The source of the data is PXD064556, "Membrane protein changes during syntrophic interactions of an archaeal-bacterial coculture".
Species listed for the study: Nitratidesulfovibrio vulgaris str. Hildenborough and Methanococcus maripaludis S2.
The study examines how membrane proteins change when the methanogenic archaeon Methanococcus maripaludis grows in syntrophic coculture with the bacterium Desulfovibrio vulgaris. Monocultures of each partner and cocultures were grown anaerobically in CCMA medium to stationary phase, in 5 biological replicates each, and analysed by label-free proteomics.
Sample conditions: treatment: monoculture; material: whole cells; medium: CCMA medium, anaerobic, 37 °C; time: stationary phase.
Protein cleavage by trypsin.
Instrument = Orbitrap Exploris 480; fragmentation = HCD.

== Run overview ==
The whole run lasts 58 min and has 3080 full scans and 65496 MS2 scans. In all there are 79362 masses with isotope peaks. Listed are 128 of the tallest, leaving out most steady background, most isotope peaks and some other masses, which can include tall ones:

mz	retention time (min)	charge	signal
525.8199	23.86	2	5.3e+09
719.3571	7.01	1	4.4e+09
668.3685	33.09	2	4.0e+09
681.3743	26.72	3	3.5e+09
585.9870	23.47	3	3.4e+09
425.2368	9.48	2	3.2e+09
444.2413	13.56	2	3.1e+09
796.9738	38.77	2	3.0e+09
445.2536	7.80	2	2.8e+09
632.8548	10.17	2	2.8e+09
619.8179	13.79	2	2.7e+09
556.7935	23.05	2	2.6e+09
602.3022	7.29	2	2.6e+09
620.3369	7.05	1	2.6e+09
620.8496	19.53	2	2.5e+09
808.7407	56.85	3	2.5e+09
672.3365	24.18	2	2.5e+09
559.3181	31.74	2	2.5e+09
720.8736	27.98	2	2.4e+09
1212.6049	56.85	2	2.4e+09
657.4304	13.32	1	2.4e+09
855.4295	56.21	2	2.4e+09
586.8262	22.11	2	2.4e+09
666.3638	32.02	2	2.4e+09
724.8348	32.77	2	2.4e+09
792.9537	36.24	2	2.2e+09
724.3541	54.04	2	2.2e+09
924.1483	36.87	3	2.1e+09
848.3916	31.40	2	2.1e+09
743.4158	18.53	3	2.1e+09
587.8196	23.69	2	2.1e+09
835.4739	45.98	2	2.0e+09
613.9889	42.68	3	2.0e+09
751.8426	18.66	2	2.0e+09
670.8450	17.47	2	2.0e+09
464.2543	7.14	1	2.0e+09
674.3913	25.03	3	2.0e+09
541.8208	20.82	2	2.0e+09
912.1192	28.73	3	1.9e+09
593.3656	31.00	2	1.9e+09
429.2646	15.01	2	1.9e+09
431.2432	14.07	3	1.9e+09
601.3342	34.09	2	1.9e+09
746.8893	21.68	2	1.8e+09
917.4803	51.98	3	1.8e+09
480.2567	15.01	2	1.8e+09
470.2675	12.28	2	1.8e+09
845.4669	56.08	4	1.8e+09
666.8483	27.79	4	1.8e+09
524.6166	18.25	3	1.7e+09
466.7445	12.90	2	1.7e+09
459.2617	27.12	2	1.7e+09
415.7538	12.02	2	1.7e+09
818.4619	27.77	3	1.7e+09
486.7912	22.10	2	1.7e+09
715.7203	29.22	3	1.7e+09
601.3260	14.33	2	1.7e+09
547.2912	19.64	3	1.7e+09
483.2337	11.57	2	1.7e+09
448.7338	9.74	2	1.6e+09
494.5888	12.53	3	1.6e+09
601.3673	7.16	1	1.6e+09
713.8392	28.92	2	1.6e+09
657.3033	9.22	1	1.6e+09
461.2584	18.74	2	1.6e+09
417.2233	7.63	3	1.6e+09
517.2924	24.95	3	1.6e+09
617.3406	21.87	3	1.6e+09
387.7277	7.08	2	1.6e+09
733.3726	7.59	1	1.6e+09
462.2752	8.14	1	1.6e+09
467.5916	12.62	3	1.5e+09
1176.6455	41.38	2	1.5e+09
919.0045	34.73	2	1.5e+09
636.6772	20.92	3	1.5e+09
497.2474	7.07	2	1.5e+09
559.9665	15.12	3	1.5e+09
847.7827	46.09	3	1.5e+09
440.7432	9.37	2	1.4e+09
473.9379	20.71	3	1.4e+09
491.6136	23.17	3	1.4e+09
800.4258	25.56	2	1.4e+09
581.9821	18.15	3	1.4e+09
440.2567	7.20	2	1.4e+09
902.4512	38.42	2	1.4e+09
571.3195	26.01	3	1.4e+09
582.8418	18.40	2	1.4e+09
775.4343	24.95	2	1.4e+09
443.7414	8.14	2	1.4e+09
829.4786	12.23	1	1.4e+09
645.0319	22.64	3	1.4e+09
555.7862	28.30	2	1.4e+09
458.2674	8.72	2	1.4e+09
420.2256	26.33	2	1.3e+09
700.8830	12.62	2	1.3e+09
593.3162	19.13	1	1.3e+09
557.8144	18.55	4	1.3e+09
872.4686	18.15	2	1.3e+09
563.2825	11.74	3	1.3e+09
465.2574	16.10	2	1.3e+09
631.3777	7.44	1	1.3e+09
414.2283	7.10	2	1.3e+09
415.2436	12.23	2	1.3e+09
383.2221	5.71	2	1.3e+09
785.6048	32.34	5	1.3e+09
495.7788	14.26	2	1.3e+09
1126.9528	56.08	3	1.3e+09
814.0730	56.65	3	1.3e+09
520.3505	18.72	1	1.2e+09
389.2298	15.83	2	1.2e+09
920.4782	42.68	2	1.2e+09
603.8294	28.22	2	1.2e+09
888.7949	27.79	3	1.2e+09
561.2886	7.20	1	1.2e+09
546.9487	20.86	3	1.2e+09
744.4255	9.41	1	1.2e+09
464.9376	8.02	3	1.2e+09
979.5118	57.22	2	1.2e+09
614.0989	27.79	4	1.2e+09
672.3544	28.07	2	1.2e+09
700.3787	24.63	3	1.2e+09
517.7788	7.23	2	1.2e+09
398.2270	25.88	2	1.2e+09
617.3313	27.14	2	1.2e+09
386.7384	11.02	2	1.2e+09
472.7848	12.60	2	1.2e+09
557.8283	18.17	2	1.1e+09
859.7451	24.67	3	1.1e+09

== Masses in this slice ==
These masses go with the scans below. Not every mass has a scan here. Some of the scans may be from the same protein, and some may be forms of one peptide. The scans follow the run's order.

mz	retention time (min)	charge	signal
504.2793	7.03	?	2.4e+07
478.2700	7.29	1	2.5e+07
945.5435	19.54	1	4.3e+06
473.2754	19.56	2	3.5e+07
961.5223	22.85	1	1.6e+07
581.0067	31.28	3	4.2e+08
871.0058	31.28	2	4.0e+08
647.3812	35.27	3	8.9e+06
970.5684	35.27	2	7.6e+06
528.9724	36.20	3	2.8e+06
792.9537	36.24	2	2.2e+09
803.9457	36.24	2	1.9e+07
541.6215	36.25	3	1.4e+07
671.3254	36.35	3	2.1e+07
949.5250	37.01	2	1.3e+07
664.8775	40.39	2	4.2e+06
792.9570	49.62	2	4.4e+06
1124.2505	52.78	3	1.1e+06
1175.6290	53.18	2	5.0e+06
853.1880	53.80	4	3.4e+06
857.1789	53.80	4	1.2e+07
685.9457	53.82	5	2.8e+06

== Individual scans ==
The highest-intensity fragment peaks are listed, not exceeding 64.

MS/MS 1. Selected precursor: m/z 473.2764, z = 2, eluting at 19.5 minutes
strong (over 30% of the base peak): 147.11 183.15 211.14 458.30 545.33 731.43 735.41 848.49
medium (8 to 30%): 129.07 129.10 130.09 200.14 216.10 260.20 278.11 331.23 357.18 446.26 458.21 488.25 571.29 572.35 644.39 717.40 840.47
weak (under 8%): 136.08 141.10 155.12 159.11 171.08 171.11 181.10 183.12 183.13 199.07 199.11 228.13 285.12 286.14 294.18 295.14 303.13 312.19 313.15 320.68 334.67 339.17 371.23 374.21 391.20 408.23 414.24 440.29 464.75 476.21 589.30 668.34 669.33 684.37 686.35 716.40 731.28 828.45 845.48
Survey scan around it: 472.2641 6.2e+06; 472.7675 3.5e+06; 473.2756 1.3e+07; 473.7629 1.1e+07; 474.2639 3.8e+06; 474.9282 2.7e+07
Best match: PLYNPTIK
Posterior probability: 0.99
From: Methyl-coenzyme M reductase subunit beta (mcrB, Q6LWZ9)
Assignments: 129.10 -> y1-H2O | 130.09 -> y1-NH3 | 136.08 -> imm. Y | 147.11 -> y1 | 171.11 -> int PT-CO | 181.10 -> int PT-H2O | 183.15 -> a2 | 199.11 -> int PT | 211.14 -> b2 | 260.20 -> y2 | 278.11 -> int YN | 294.18 -> int PTI-H2O | 295.14 -> int NPT-H2O | 312.19 -> int PTI | 313.15 -> int NPT | 374.21 -> b3 | 440.29 -> y4-H2O | 458.30 -> y4 | 476.21 -> int YNPT | 488.25 -> b4 | 572.35 -> y5 | 668.34 -> b6-H2O | 669.33 -> b6-NH3 | 686.35 -> b6 | 717.40 -> y6-H2O | 735.41 -> y6 | 848.49 -> y7

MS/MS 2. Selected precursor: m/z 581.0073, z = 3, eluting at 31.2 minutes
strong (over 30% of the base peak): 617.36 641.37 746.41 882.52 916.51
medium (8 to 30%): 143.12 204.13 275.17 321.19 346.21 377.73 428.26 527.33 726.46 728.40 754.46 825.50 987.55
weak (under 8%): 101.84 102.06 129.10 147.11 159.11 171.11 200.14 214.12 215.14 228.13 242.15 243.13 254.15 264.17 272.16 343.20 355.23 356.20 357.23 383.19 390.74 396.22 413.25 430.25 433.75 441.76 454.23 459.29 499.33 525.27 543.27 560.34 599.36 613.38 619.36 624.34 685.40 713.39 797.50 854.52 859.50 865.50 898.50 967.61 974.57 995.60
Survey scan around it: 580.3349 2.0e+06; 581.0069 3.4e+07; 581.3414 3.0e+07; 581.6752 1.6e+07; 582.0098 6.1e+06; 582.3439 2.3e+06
Best match: RTVAVNLAGIEGTLAAGK
Posterior probability: 0.99
From: Methyl-coenzyme M reductase subunit beta (mcrB, Q6LWZ9)
Assignments: 102.06 -> imm. E | 129.10 -> y1-H2O | 143.12 -> int VA-CO | 147.11 -> y1 | 171.11 -> int VA | 200.14 -> int NL-CO | 204.13 -> y2 | 214.12 -> int VN | 215.14 -> int TL | 228.13 -> int NL | 242.15 -> int LAG | 243.13 -> int IE | 264.17 -> b5++ | 272.16 -> y6-NH3++ | 275.17 -> y3 | 321.19 -> b6++ | 343.20 -> int GTLA | 346.21 -> y4 | 357.23 -> b3 | 377.73 -> b7++ | 413.25 -> b8++ | 428.26 -> b4 | 430.25 -> y9++ | 441.76 -> b9++ | 459.29 -> y5 | 499.33 -> a5 | 527.33 -> b5 | 560.34 -> y6 | 599.36 -> y7-H2O | 613.38 -> a6 | 617.36 -> y7 | 624.34 -> b6-NH3 | 641.37 -> b6 | 726.46 -> a7 | 728.40 -> y8-H2O | 746.41 -> y8 | 754.46 -> b7 | 797.50 -> a8 | 825.50 -> b8 | 854.52 -> a9 | 865.50 -> b9-NH3 | 882.52 -> b9 | 898.50 -> y10-H2O | 916.51 -> y10 | 967.61 -> a10 | 987.55 -> y11 | 995.60 -> b10

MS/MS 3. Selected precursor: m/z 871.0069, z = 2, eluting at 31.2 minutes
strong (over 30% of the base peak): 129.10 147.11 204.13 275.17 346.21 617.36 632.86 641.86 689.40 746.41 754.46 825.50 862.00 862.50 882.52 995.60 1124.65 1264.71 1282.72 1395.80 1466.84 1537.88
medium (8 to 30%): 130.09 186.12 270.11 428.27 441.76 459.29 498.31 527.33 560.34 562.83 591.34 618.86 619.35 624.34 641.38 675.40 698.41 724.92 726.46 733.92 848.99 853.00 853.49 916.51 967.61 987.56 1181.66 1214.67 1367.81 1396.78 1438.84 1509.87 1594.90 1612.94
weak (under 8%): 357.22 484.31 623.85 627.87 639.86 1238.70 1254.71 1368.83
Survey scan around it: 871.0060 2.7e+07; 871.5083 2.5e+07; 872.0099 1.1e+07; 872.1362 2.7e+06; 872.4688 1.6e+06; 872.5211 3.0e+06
The same neutral mass as scan 2, at another charge and at about the same time. Shared peaks include that scan's y3, y4, y5, y6, y7, y8, y10 and y11.
Best match: RTVAVNLAGIEGTLAAGK
Posterior probability: 0.99
From: Methyl-coenzyme M reductase subunit beta (mcrB, Q6LWZ9)
Assignments: 129.10 -> y1-H2O | 130.09 -> y1-NH3 | 147.11 -> y1 | 186.12 -> y2-H2O | 204.13 -> y2 | 275.17 -> y3 | 346.21 -> y4 | 357.22 -> b3 | 428.27 -> b4 | 441.76 -> b9++ | 459.29 -> y5 | 498.31 -> b10++ | 527.33 -> b5 | 560.34 -> y6 | 562.83 -> b11++ | 591.34 -> b12++ | 617.36 -> y7 | 632.86 -> b13-H2O++ | 641.38 -> b6 | 641.86 -> b13++ | 689.40 -> b14-H2O++ | 698.41 -> b14++ | 724.92 -> b15-H2O++ | 726.46 -> a7 | 733.92 -> b15++ | 746.41 -> y8 | 754.46 -> b7 | 825.50 -> b8 | 862.00 -> parent-H2O++ | 862.50 -> parent-NH3++ | 882.52 -> b9 | 916.51 -> y10 | 967.61 -> a10 | 987.56 -> y11 | 995.60 -> b10 | 1124.65 -> b11 | 1181.66 -> b12 | 1214.67 -> y13 | 1264.71 -> b13-H2O | 1282.72 -> b13 | 1367.81 -> a14 | 1395.80 -> b14 | 1438.84 -> a15 | 1466.84 -> b15 | 1509.87 -> a16 | 1537.88 -> b16 | 1594.90 -> b17

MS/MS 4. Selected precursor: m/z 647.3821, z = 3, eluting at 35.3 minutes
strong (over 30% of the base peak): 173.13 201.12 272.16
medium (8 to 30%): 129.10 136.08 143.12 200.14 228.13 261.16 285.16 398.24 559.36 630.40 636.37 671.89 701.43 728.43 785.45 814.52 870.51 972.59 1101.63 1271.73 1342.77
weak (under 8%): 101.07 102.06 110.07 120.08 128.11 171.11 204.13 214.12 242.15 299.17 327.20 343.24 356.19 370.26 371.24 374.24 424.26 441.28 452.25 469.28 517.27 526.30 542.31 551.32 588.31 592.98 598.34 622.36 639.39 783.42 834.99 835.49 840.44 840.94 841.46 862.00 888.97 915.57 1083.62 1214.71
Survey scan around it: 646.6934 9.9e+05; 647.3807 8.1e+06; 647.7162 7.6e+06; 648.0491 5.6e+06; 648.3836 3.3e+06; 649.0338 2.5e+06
Best match: TVAVNLAGIEGTLAAGKIGGK
Posterior probability: 0.99
From: Methyl-coenzyme M reductase subunit beta (mcrB, Q6LWZ9)
Assignments: 102.06 -> imm. E | 129.10 -> y1-H2O | 143.12 -> int VA-CO | 171.11 -> int VA | 173.13 -> a2 | 200.14 -> int NL-CO | 201.12 -> b2 | 204.13 -> y2 | 214.12 -> int VN | 228.13 -> int NL | 242.15 -> int LAG | 261.16 -> y3 | 272.16 -> b3 | 285.16 -> int AVN | 299.17 -> int NLA | 356.19 -> int NLAG | 374.24 -> y4 | 398.24 -> int AVNL | 542.31 -> y12-H2O++ | 551.32 -> y12++ | 559.36 -> y6 | 630.40 -> y7 | 636.37 -> y14++ | 671.89 -> y15++ | 701.43 -> y8 | 728.43 -> y16++ | 785.45 -> y17++ | 814.52 -> y9 | 834.99 -> y18++ | 835.49 -> y18++ 13C | 862.00 -> y19-NH3++ | 870.51 -> y19++ | 915.57 -> y10 | 972.59 -> y11 | 1083.62 -> y12-H2O | 1101.63 -> y12 | 1214.71 -> y13 | 1271.73 -> y14 | 1342.77 -> y15

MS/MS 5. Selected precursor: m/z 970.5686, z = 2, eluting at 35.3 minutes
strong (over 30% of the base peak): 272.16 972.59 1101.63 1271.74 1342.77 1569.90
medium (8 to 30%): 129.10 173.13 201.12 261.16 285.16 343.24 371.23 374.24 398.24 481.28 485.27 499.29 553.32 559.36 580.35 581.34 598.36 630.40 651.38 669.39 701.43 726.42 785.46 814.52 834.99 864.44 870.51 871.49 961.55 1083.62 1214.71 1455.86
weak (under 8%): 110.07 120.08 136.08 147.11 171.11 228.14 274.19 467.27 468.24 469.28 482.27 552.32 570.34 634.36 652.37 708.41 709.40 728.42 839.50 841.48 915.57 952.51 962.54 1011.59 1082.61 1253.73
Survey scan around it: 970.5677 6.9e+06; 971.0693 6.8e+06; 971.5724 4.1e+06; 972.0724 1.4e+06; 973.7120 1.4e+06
The same neutral mass as scan 4, at another charge and at about the same time. Shared peaks include that scan's y11, y12, y13, y14, y15, y17++, y18++ and y19++.
Best match: TVAVNLAGIEGTLAAGKIGGK
Posterior probability: 0.99
From: Methyl-coenzyme M reductase subunit beta (mcrB, Q6LWZ9)
Assignments: 129.10 -> y1-H2O | 147.11 -> y1 | 171.11 -> int VA | 173.13 -> a2 | 201.12 -> b2 | 228.14 -> int NL | 261.16 -> y3 | 272.16 -> b3 | 285.16 -> int AVN | 343.24 -> a4 | 371.23 -> b4 | 374.24 -> y4 | 398.24 -> int AVNL | 467.27 -> b5-H2O | 468.24 -> b5-NH3 | 485.27 -> b5 | 559.36 -> y6 | 580.35 -> b6-H2O | 598.36 -> b6 | 630.40 -> y7 | 651.38 -> b7-H2O | 652.37 -> b7-NH3 | 669.39 -> b7 | 701.43 -> y8 | 708.41 -> b8-H2O | 709.40 -> b8-NH3 | 726.42 -> b8 | 785.46 -> y17++ | 814.52 -> y9 | 834.99 -> y18++ | 839.50 -> b9 | 870.51 -> y19++ | 915.57 -> y10 | 972.59 -> y11 | 1083.62 -> y12-H2O | 1101.63 -> y12 | 1214.71 -> y13 | 1253.73 -> y14-H2O | 1271.74 -> y14 | 1342.77 -> y15 | 1455.86 -> y16 | 1569.90 -> y17

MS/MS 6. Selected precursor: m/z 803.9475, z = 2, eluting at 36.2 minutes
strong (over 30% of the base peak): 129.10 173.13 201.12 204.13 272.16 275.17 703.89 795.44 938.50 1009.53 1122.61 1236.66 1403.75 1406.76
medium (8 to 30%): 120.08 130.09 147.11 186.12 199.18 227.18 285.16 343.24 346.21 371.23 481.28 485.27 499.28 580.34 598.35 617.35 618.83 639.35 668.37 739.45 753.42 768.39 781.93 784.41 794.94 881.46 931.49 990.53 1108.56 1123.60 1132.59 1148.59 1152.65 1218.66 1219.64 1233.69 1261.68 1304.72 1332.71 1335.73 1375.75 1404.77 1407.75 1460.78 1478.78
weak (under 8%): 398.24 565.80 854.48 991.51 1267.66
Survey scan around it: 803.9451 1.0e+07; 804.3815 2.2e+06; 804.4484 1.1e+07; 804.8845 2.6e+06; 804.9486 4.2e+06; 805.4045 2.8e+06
Against scan 3, this peptide measures about 134.12 Da lighter. Shared peaks include scan 3's y1, y2, y3, y4 and y7. Moved by the same mass: that scan's b11 to 990.53 (b10 here), b13 to 1148.59 (b12 here), b14 to 1261.68 (b13 here), b15 to 1332.71 (b14 here), b16 to 1403.75 (b15 here).
Best match: TVAVNLAGIEGTLAAGK + a sodium ion in place of a proton (+21.982 Da) (site open)
Posterior probability: 0.90
From: Methyl-coenzyme M reductase subunit beta (mcrB, Q6LWZ9)
Assignments: 129.10 -> y1-H2O | 130.09 -> y1-NH3 | 147.11 -> y1 | 173.13 -> a2 | 186.12 -> y2-H2O | 201.12 -> b2 | 204.13 -> y2 | 272.16 -> b3 | 275.17 -> y3 | 285.16 -> int AVN | 343.24 -> a4 | 346.21 -> y4 | 371.23 -> b4 | 485.27 -> b5 | 580.34 -> b6-H2O | 617.35 -> y7 | 618.83 -> y13++ | 668.37 -> y14++ | 703.89 -> y15++ | 753.42 -> y16++ | 768.39 -> y8 | 794.94 -> parent-H2O++ | 795.44 -> parent-NH3++ | 938.50 -> y10 | 990.53 -> b10 | 991.51 -> y11-H2O | 1009.53 -> y11 | 1122.61 -> y12 | 1148.59 -> b12 | 1218.66 -> y13-H2O | 1219.64 -> y13-NH3 | 1233.69 -> a13 | 1236.66 -> y13 | 1261.68 -> b13 | 1304.72 -> a14 | 1332.71 -> b14 | 1335.73 -> y14 | 1403.75 -> b15 | 1406.76 -> y15 | 1460.78 -> b16

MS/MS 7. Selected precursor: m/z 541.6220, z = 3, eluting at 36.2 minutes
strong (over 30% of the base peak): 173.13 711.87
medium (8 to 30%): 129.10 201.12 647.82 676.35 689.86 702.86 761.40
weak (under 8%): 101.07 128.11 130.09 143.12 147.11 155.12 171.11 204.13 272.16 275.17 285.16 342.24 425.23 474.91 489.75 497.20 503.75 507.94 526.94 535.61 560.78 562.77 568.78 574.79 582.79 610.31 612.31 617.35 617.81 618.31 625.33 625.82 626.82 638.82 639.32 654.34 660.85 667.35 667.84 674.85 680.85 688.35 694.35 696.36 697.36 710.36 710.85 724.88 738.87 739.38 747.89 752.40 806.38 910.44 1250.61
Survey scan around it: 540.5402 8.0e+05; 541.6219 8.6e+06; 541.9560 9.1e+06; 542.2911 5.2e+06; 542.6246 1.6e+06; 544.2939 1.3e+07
Best match: TVAVNLAGIEGTLAAGK + a calcium ion in place of two protons (+37.947 Da) (site open)
Posterior probability: 0.40
Close rivals: anything else, 0.60
From: Methyl-coenzyme M reductase subunit beta (mcrB, Q6LWZ9), if the peptide is right
Assignments: 129.10 -> y1-H2O | 130.09 -> y1-NH3 | 143.12 -> int VA-CO | 147.11 -> y1 | 171.11 -> int VA | 173.13 -> a2 | 201.12 -> b2 | 204.13 -> y2 | 272.16 -> b3 | 275.17 -> y3 | 285.16 -> int AVN | 474.91 -> y15+++ | 507.94 -> y16+++ | 535.61 -> parent-H2O+++ | 617.81 -> y13-H2O++ | 618.31 -> y13-H2O++ 13C | 626.82 -> y13++ | 667.35 -> y14-H2O++ | 667.84 -> y14-NH3++ | 676.35 -> y14++ | 702.86 -> y15-H2O++ | 711.87 -> y15++ | 752.40 -> y16-H2O++ | 761.40 -> y16++

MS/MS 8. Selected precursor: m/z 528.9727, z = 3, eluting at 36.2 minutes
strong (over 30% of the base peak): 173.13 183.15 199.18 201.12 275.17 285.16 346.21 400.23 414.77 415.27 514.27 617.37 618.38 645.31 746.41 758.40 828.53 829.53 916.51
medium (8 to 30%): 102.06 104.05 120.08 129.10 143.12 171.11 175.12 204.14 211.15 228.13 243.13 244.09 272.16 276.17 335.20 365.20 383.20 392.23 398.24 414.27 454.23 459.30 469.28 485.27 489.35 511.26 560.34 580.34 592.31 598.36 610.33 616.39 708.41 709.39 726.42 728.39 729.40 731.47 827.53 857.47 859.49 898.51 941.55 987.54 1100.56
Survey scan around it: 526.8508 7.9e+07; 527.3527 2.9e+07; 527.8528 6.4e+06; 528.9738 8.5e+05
Relative to scan 6, this peptide measures about 21.98 Da lighter. Shared peaks include that scan's b2, b3, b5, y2, y3 and y4. Moved by the same mass: that scan's y8 to 746.41, y10 to 916.51, y11 to 987.54.
Best match: TVAVNLAGIEGTLAAGK
Posterior probability: 0.99
From: Methyl-coenzyme M reductase subunit beta (mcrB, Q6LWZ9)
Assignments: 102.06 -> imm. E | 129.10 -> y1-H2O | 173.13 -> a2 | 201.12 -> b2 | 204.14 -> y2 | 272.16 -> b3 | 275.17 -> y3 | 285.16 -> int AVN | 346.21 -> y4 | 398.24 -> int AVNL | 459.30 -> y5 | 485.27 -> b5 | 560.34 -> y6 | 580.34 -> b6-H2O | 598.36 -> b6 | 617.37 -> y7 | 708.41 -> b8-H2O | 709.39 -> b8-NH3 | 726.42 -> b8 | 728.39 -> y8-H2O | 746.41 -> y8 | 859.49 -> y9 | 898.51 -> y10-H2O | 916.51 -> y10 | 987.54 -> y11

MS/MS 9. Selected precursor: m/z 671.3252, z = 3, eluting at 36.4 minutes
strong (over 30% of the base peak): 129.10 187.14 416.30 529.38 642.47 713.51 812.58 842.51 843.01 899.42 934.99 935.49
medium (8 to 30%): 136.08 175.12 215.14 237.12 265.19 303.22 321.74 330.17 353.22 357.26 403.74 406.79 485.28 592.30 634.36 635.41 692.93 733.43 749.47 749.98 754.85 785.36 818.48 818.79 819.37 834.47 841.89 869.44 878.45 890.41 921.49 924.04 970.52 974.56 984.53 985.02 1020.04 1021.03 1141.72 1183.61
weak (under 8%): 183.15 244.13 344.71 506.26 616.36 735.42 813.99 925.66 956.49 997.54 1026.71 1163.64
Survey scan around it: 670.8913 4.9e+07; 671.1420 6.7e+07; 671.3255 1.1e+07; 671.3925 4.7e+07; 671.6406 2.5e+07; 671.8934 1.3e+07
Best match: none found

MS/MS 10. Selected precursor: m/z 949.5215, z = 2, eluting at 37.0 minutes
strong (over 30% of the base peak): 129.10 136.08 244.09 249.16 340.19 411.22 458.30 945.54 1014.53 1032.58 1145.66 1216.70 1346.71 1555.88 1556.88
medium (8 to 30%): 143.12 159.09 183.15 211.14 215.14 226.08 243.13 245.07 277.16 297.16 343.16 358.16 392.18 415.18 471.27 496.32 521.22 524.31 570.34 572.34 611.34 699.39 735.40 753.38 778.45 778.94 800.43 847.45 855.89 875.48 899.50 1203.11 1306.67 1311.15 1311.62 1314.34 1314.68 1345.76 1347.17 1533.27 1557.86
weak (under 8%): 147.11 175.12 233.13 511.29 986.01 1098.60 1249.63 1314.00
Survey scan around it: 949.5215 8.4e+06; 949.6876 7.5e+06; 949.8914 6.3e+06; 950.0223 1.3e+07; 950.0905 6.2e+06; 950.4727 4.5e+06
Compared with scan 1, this peptide measures about 952.49 Da heavier. The peaks in common include scan 1's y1, y4, y5 and y6.
Best match: ENVPLEAISPLYNPTIK
Posterior probability: 0.99
From: Methyl-coenzyme M reductase subunit beta (mcrB, Q6LWZ9)
Assignments: 129.10 -> y1-H2O | 136.08 -> imm. Y | 147.11 -> y1 | 183.15 -> int PL-CO | 211.14 -> int PL | 215.14 -> int TI | 226.08 -> b2-H2O | 243.13 -> int LE | 244.09 -> b2 | 249.16 -> int LY-CO | 277.16 -> int LY | 340.19 -> int PLE | 343.16 -> b3 | 411.22 -> int PLEA | 458.30 -> y4 | 524.31 -> int PLEAI | 572.34 -> y5 | 611.34 -> int PLEAIS | 735.40 -> y6 | 753.38 -> b7 | 778.45 -> y14++ | 778.94 -> y14++ 13C | 945.54 -> y8 | 1032.58 -> y9 | 1145.66 -> y10 | 1216.70 -> y11 | 1555.88 -> y14 | 1556.88 -> y14 13C

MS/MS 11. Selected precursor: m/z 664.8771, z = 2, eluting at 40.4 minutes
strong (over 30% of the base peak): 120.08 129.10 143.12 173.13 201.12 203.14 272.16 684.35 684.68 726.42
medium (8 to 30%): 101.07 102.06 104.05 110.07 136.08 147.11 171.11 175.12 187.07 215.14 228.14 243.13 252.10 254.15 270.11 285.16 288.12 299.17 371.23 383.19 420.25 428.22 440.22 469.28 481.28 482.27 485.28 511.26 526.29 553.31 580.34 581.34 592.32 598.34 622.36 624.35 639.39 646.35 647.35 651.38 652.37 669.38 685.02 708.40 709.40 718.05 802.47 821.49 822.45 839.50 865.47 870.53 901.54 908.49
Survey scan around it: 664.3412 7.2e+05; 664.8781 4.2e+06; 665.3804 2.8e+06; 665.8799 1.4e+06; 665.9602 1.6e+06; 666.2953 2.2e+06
Relative to scan 8, the neutral mass is about 256.16 Da lighter. Recurring here: that scan's b2, b3, b5 and b8. Shifted by that mass: scan 8's y5 to 203.14 (y2 here).
Best match: TVAVNLAGIEGTLA
Posterior probability: 0.99
From: Methyl-coenzyme M reductase subunit beta (mcrB, Q6LWZ9)
Assignments: 102.06 -> imm. E | 173.13 -> a2 | 201.12 -> b2 | 203.14 -> y2 | 254.15 -> b3-H2O | 270.11 -> int EGT-H2O | 272.16 -> b3 | 285.16 -> int AVN | 288.12 -> int EGT | 299.17 -> int NLA | 371.23 -> b4 | 485.28 -> b5 | 580.34 -> b6-H2O | 581.34 -> b6-NH3 | 651.38 -> b7-H2O | 652.37 -> b7-NH3 | 708.40 -> b8-H2O | 709.40 -> b8-NH3 | 726.42 -> b8 | 821.49 -> b9-H2O | 839.50 -> b9

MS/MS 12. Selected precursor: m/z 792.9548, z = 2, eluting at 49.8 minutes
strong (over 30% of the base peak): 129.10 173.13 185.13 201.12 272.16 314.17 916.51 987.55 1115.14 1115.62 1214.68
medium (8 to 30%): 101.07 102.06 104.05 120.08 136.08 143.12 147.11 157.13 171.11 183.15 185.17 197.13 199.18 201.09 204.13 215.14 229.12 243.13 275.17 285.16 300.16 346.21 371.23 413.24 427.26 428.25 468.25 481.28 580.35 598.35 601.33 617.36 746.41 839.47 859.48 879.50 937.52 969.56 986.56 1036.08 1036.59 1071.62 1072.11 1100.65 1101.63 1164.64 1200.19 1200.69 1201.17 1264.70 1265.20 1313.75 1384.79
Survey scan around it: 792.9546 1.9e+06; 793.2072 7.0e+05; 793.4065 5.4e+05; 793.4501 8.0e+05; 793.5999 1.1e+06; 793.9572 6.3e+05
The same neutral mass as scan 8, at another charge, but 14 min later. The peaks in common include scan 8's y2, y3, y4, y7, y8, y9, y10 and y11.
Best match: TVAVNLAGIEGTLAAGK
Posterior probability: 0.99
From: Methyl-coenzyme M reductase subunit beta (mcrB, Q6LWZ9)
Assignments: 102.06 -> imm. E | 129.10 -> y1-H2O | 143.12 -> int VA-CO | 147.11 -> y1 | 157.13 -> int LA-CO | 171.11 -> int VA | 173.13 -> a2 | 185.13 -> int LA | 197.13 -> int TL-H2O | 201.12 -> b2 | 204.13 -> y2 | 215.14 -> int TL | 243.13 -> int IE | 272.16 -> b3 | 275.17 -> y3 | 285.16 -> int AVN | 300.16 -> int GIE | 346.21 -> y4 | 371.23 -> b4 | 468.25 -> b5-NH3 | 580.35 -> b6-H2O | 598.35 -> b6 | 617.36 -> y7 | 746.41 -> y8 | 859.48 -> y9 | 916.51 -> y10 | 987.55 -> y11 | 1100.65 -> y12 | 1214.68 -> y13 | 1313.75 -> y14 | 1384.79 -> y15

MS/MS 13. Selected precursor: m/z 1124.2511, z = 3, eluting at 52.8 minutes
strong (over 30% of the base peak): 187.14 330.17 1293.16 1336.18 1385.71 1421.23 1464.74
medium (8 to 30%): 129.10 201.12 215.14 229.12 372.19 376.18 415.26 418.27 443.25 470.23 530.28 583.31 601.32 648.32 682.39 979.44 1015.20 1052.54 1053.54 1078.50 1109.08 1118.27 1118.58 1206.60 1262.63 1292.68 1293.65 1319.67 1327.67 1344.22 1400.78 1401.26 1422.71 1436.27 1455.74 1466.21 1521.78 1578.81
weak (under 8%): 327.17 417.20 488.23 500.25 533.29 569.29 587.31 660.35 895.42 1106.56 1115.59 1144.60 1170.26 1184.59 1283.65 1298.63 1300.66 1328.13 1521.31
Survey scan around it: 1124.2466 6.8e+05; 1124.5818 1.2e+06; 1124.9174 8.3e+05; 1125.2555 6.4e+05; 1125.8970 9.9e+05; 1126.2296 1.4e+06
Best match: TLDISAVSN[Ammonia-loss]AQAIADEVEKILKVSEDDDTAVK
Posterior probability: 0.50
Close rivals: TLDISAVSNAQ[Ammonia-loss]AIADEVEKILKVSEDDDTAVK, 0.20; anything else, 0.30
Positional isomers that this scan does not fully resolve.
From: Methyl-coenzyme M reductase subunit beta (mcrB, Q6LWZ9), if the peptide is right
Assignments under the best match: 129.10 -> y1-H2O | 187.14 -> a2 | 201.12 -> y4-NH3++ | 215.14 -> b2 | 229.12 -> int LD | 330.17 -> b3 | 415.26 -> a4 | 418.27 -> y4 | 443.25 -> b4 | 530.28 -> b5 | 533.29 -> y5 | 583.31 -> b6-H2O | 601.32 -> b6 | 648.32 -> y6 | 682.39 -> b7-H2O | 979.44 -> y9 | 1052.54 -> y19++ | 1078.50 -> y10 | 1109.08 -> y20++ | 1118.58 -> parent-NH3+++ | 1144.60 -> y21++ | 1206.60 -> y11 | 1283.65 -> y24-H2O++ | 1319.67 -> y12 | 1327.67 -> y25-NH3++ | 1336.18 -> y25++ | 1385.71 -> y26++ | 1421.23 -> y27++ | 1455.74 -> y28-H2O++ | 1464.74 -> y28++ | 1521.31 -> y29++ | 1578.81 -> y30++

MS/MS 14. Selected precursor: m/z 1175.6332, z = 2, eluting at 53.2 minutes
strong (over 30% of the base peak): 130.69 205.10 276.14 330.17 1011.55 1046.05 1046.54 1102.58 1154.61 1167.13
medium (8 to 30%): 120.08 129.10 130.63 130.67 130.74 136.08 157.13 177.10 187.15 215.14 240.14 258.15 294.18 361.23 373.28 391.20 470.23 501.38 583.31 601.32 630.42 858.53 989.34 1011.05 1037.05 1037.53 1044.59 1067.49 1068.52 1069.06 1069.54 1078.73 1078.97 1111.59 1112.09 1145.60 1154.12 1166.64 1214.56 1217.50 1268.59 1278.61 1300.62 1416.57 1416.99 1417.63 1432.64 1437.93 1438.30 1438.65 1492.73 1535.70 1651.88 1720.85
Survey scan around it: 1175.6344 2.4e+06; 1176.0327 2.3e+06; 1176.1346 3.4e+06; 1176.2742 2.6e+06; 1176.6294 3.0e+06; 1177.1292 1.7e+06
Best match: no reliable match

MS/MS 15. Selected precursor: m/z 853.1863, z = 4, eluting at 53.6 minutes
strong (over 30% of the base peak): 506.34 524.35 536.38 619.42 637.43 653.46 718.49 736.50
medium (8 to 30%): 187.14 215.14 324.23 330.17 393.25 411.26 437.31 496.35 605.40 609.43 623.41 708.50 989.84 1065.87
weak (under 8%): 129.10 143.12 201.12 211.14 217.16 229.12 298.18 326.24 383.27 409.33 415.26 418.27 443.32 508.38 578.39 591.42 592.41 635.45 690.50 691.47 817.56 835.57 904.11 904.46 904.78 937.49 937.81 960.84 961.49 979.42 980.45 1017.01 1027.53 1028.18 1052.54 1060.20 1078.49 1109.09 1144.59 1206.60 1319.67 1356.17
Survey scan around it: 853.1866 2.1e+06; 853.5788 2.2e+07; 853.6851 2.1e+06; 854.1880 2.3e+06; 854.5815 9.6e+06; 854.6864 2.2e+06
Best match: none found

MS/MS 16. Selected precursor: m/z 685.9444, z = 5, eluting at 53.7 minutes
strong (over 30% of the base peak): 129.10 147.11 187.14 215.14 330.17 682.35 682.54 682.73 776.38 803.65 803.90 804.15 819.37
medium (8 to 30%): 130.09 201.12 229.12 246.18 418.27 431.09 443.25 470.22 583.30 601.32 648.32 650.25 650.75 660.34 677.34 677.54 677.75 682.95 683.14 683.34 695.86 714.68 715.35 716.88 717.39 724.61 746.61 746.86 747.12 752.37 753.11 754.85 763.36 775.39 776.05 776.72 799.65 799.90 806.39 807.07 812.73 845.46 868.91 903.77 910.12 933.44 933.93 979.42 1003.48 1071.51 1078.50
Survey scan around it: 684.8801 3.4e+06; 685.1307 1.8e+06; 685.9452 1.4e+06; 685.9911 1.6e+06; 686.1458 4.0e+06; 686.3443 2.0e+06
Best match: TLDISAVSNAQAIADEVEKILKVSEDDDTAVK, carrying a calcium ion in place of two protons (+37.947 Da) at an undetermined site
Posterior probability: 0.90
From: Methyl-coenzyme M reductase subunit beta (mcrB, Q6LWZ9)
Assignments: 129.10 -> y1-H2O | 130.09 -> y1-NH3 | 147.11 -> y1 | 187.14 -> a2 | 201.12 -> y4-NH3++ | 215.14 -> b2 | 229.12 -> int LD | 246.18 -> y2 | 330.17 -> b3 | 418.27 -> y4 | 443.25 -> b4 | 583.30 -> b6-H2O | 601.32 -> b6 | 648.32 -> y6 | 660.34 -> y12++ | 682.35 -> parent-H2O^5 | 682.54 -> parent-NH3^5 | 714.68 -> y19+++ | 716.88 -> y13++ | 752.37 -> y20+++ | 763.36 -> y7 | 776.05 -> y21+++ | 845.46 -> y15++ | 979.42 -> y9 | 1003.48 -> b28+++ | 1071.51 -> y19++ | 1078.50 -> y10

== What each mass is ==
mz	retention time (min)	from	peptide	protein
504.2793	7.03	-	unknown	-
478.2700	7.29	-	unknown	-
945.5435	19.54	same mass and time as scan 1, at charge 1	PLYNPTIK	mcrB
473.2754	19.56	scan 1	PLYNPTIK	mcrB
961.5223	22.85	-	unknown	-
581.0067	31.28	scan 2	RTVAVNLAGIEGTLAAGK	mcrB
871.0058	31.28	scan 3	RTVAVNLAGIEGTLAAGK	mcrB
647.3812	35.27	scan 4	TVAVNLAGIEGTLAAGKIGGK	mcrB
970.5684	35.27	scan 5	TVAVNLAGIEGTLAAGKIGGK	mcrB
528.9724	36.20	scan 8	TVAVNLAGIEGTLAAGK	mcrB
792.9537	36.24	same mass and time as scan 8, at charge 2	TVAVNLAGIEGTLAAGK	mcrB
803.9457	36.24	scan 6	TVAVNLAGIEGTLAAGK with a sodium ion in place of a proton (+21.982 Da); the site is not settled	mcrB
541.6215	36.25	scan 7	TVAVNLAGIEGTLAAGK with a calcium ion in place of two protons (+37.947 Da) (unlocalised) (only a guess)	mcrB, if the peptide is right
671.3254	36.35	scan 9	unknown	-
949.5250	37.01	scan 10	ENVPLEAISPLYNPTIK	mcrB
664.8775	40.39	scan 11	TVAVNLAGIEGTLA	mcrB
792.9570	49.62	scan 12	TVAVNLAGIEGTLAAGK	mcrB
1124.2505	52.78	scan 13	TLDISAVSN[Ammonia-loss]AQAIADEVEKILKVSEDDDTAVK (uncertain)	mcrB, if the peptide is right
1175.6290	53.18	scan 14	unknown	-
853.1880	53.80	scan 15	unknown	-
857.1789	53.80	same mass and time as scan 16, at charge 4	TLDISAVSNAQAIADEVEKILKVSEDDDTAVK with a calcium ion in place of two protons (+37.947 Da); the site is not settled	mcrB
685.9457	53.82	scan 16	TLDISAVSNAQAIADEVEKILKVSEDDDTAVK plus a calcium ion in place of two protons (+37.947 Da), site not determined	mcrB

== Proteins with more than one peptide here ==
- Scans 1, 2, 3, 4, 5, 6, 8, 10, 11, 12 and 16: 7 peptides of Methyl-coenzyme M reductase subunit beta (mcrB, Q6LWZ9). These scans cover residues 20-36, 44-65 and 73-104 of its 443 residues. Scans 7 and 13 may belong here too.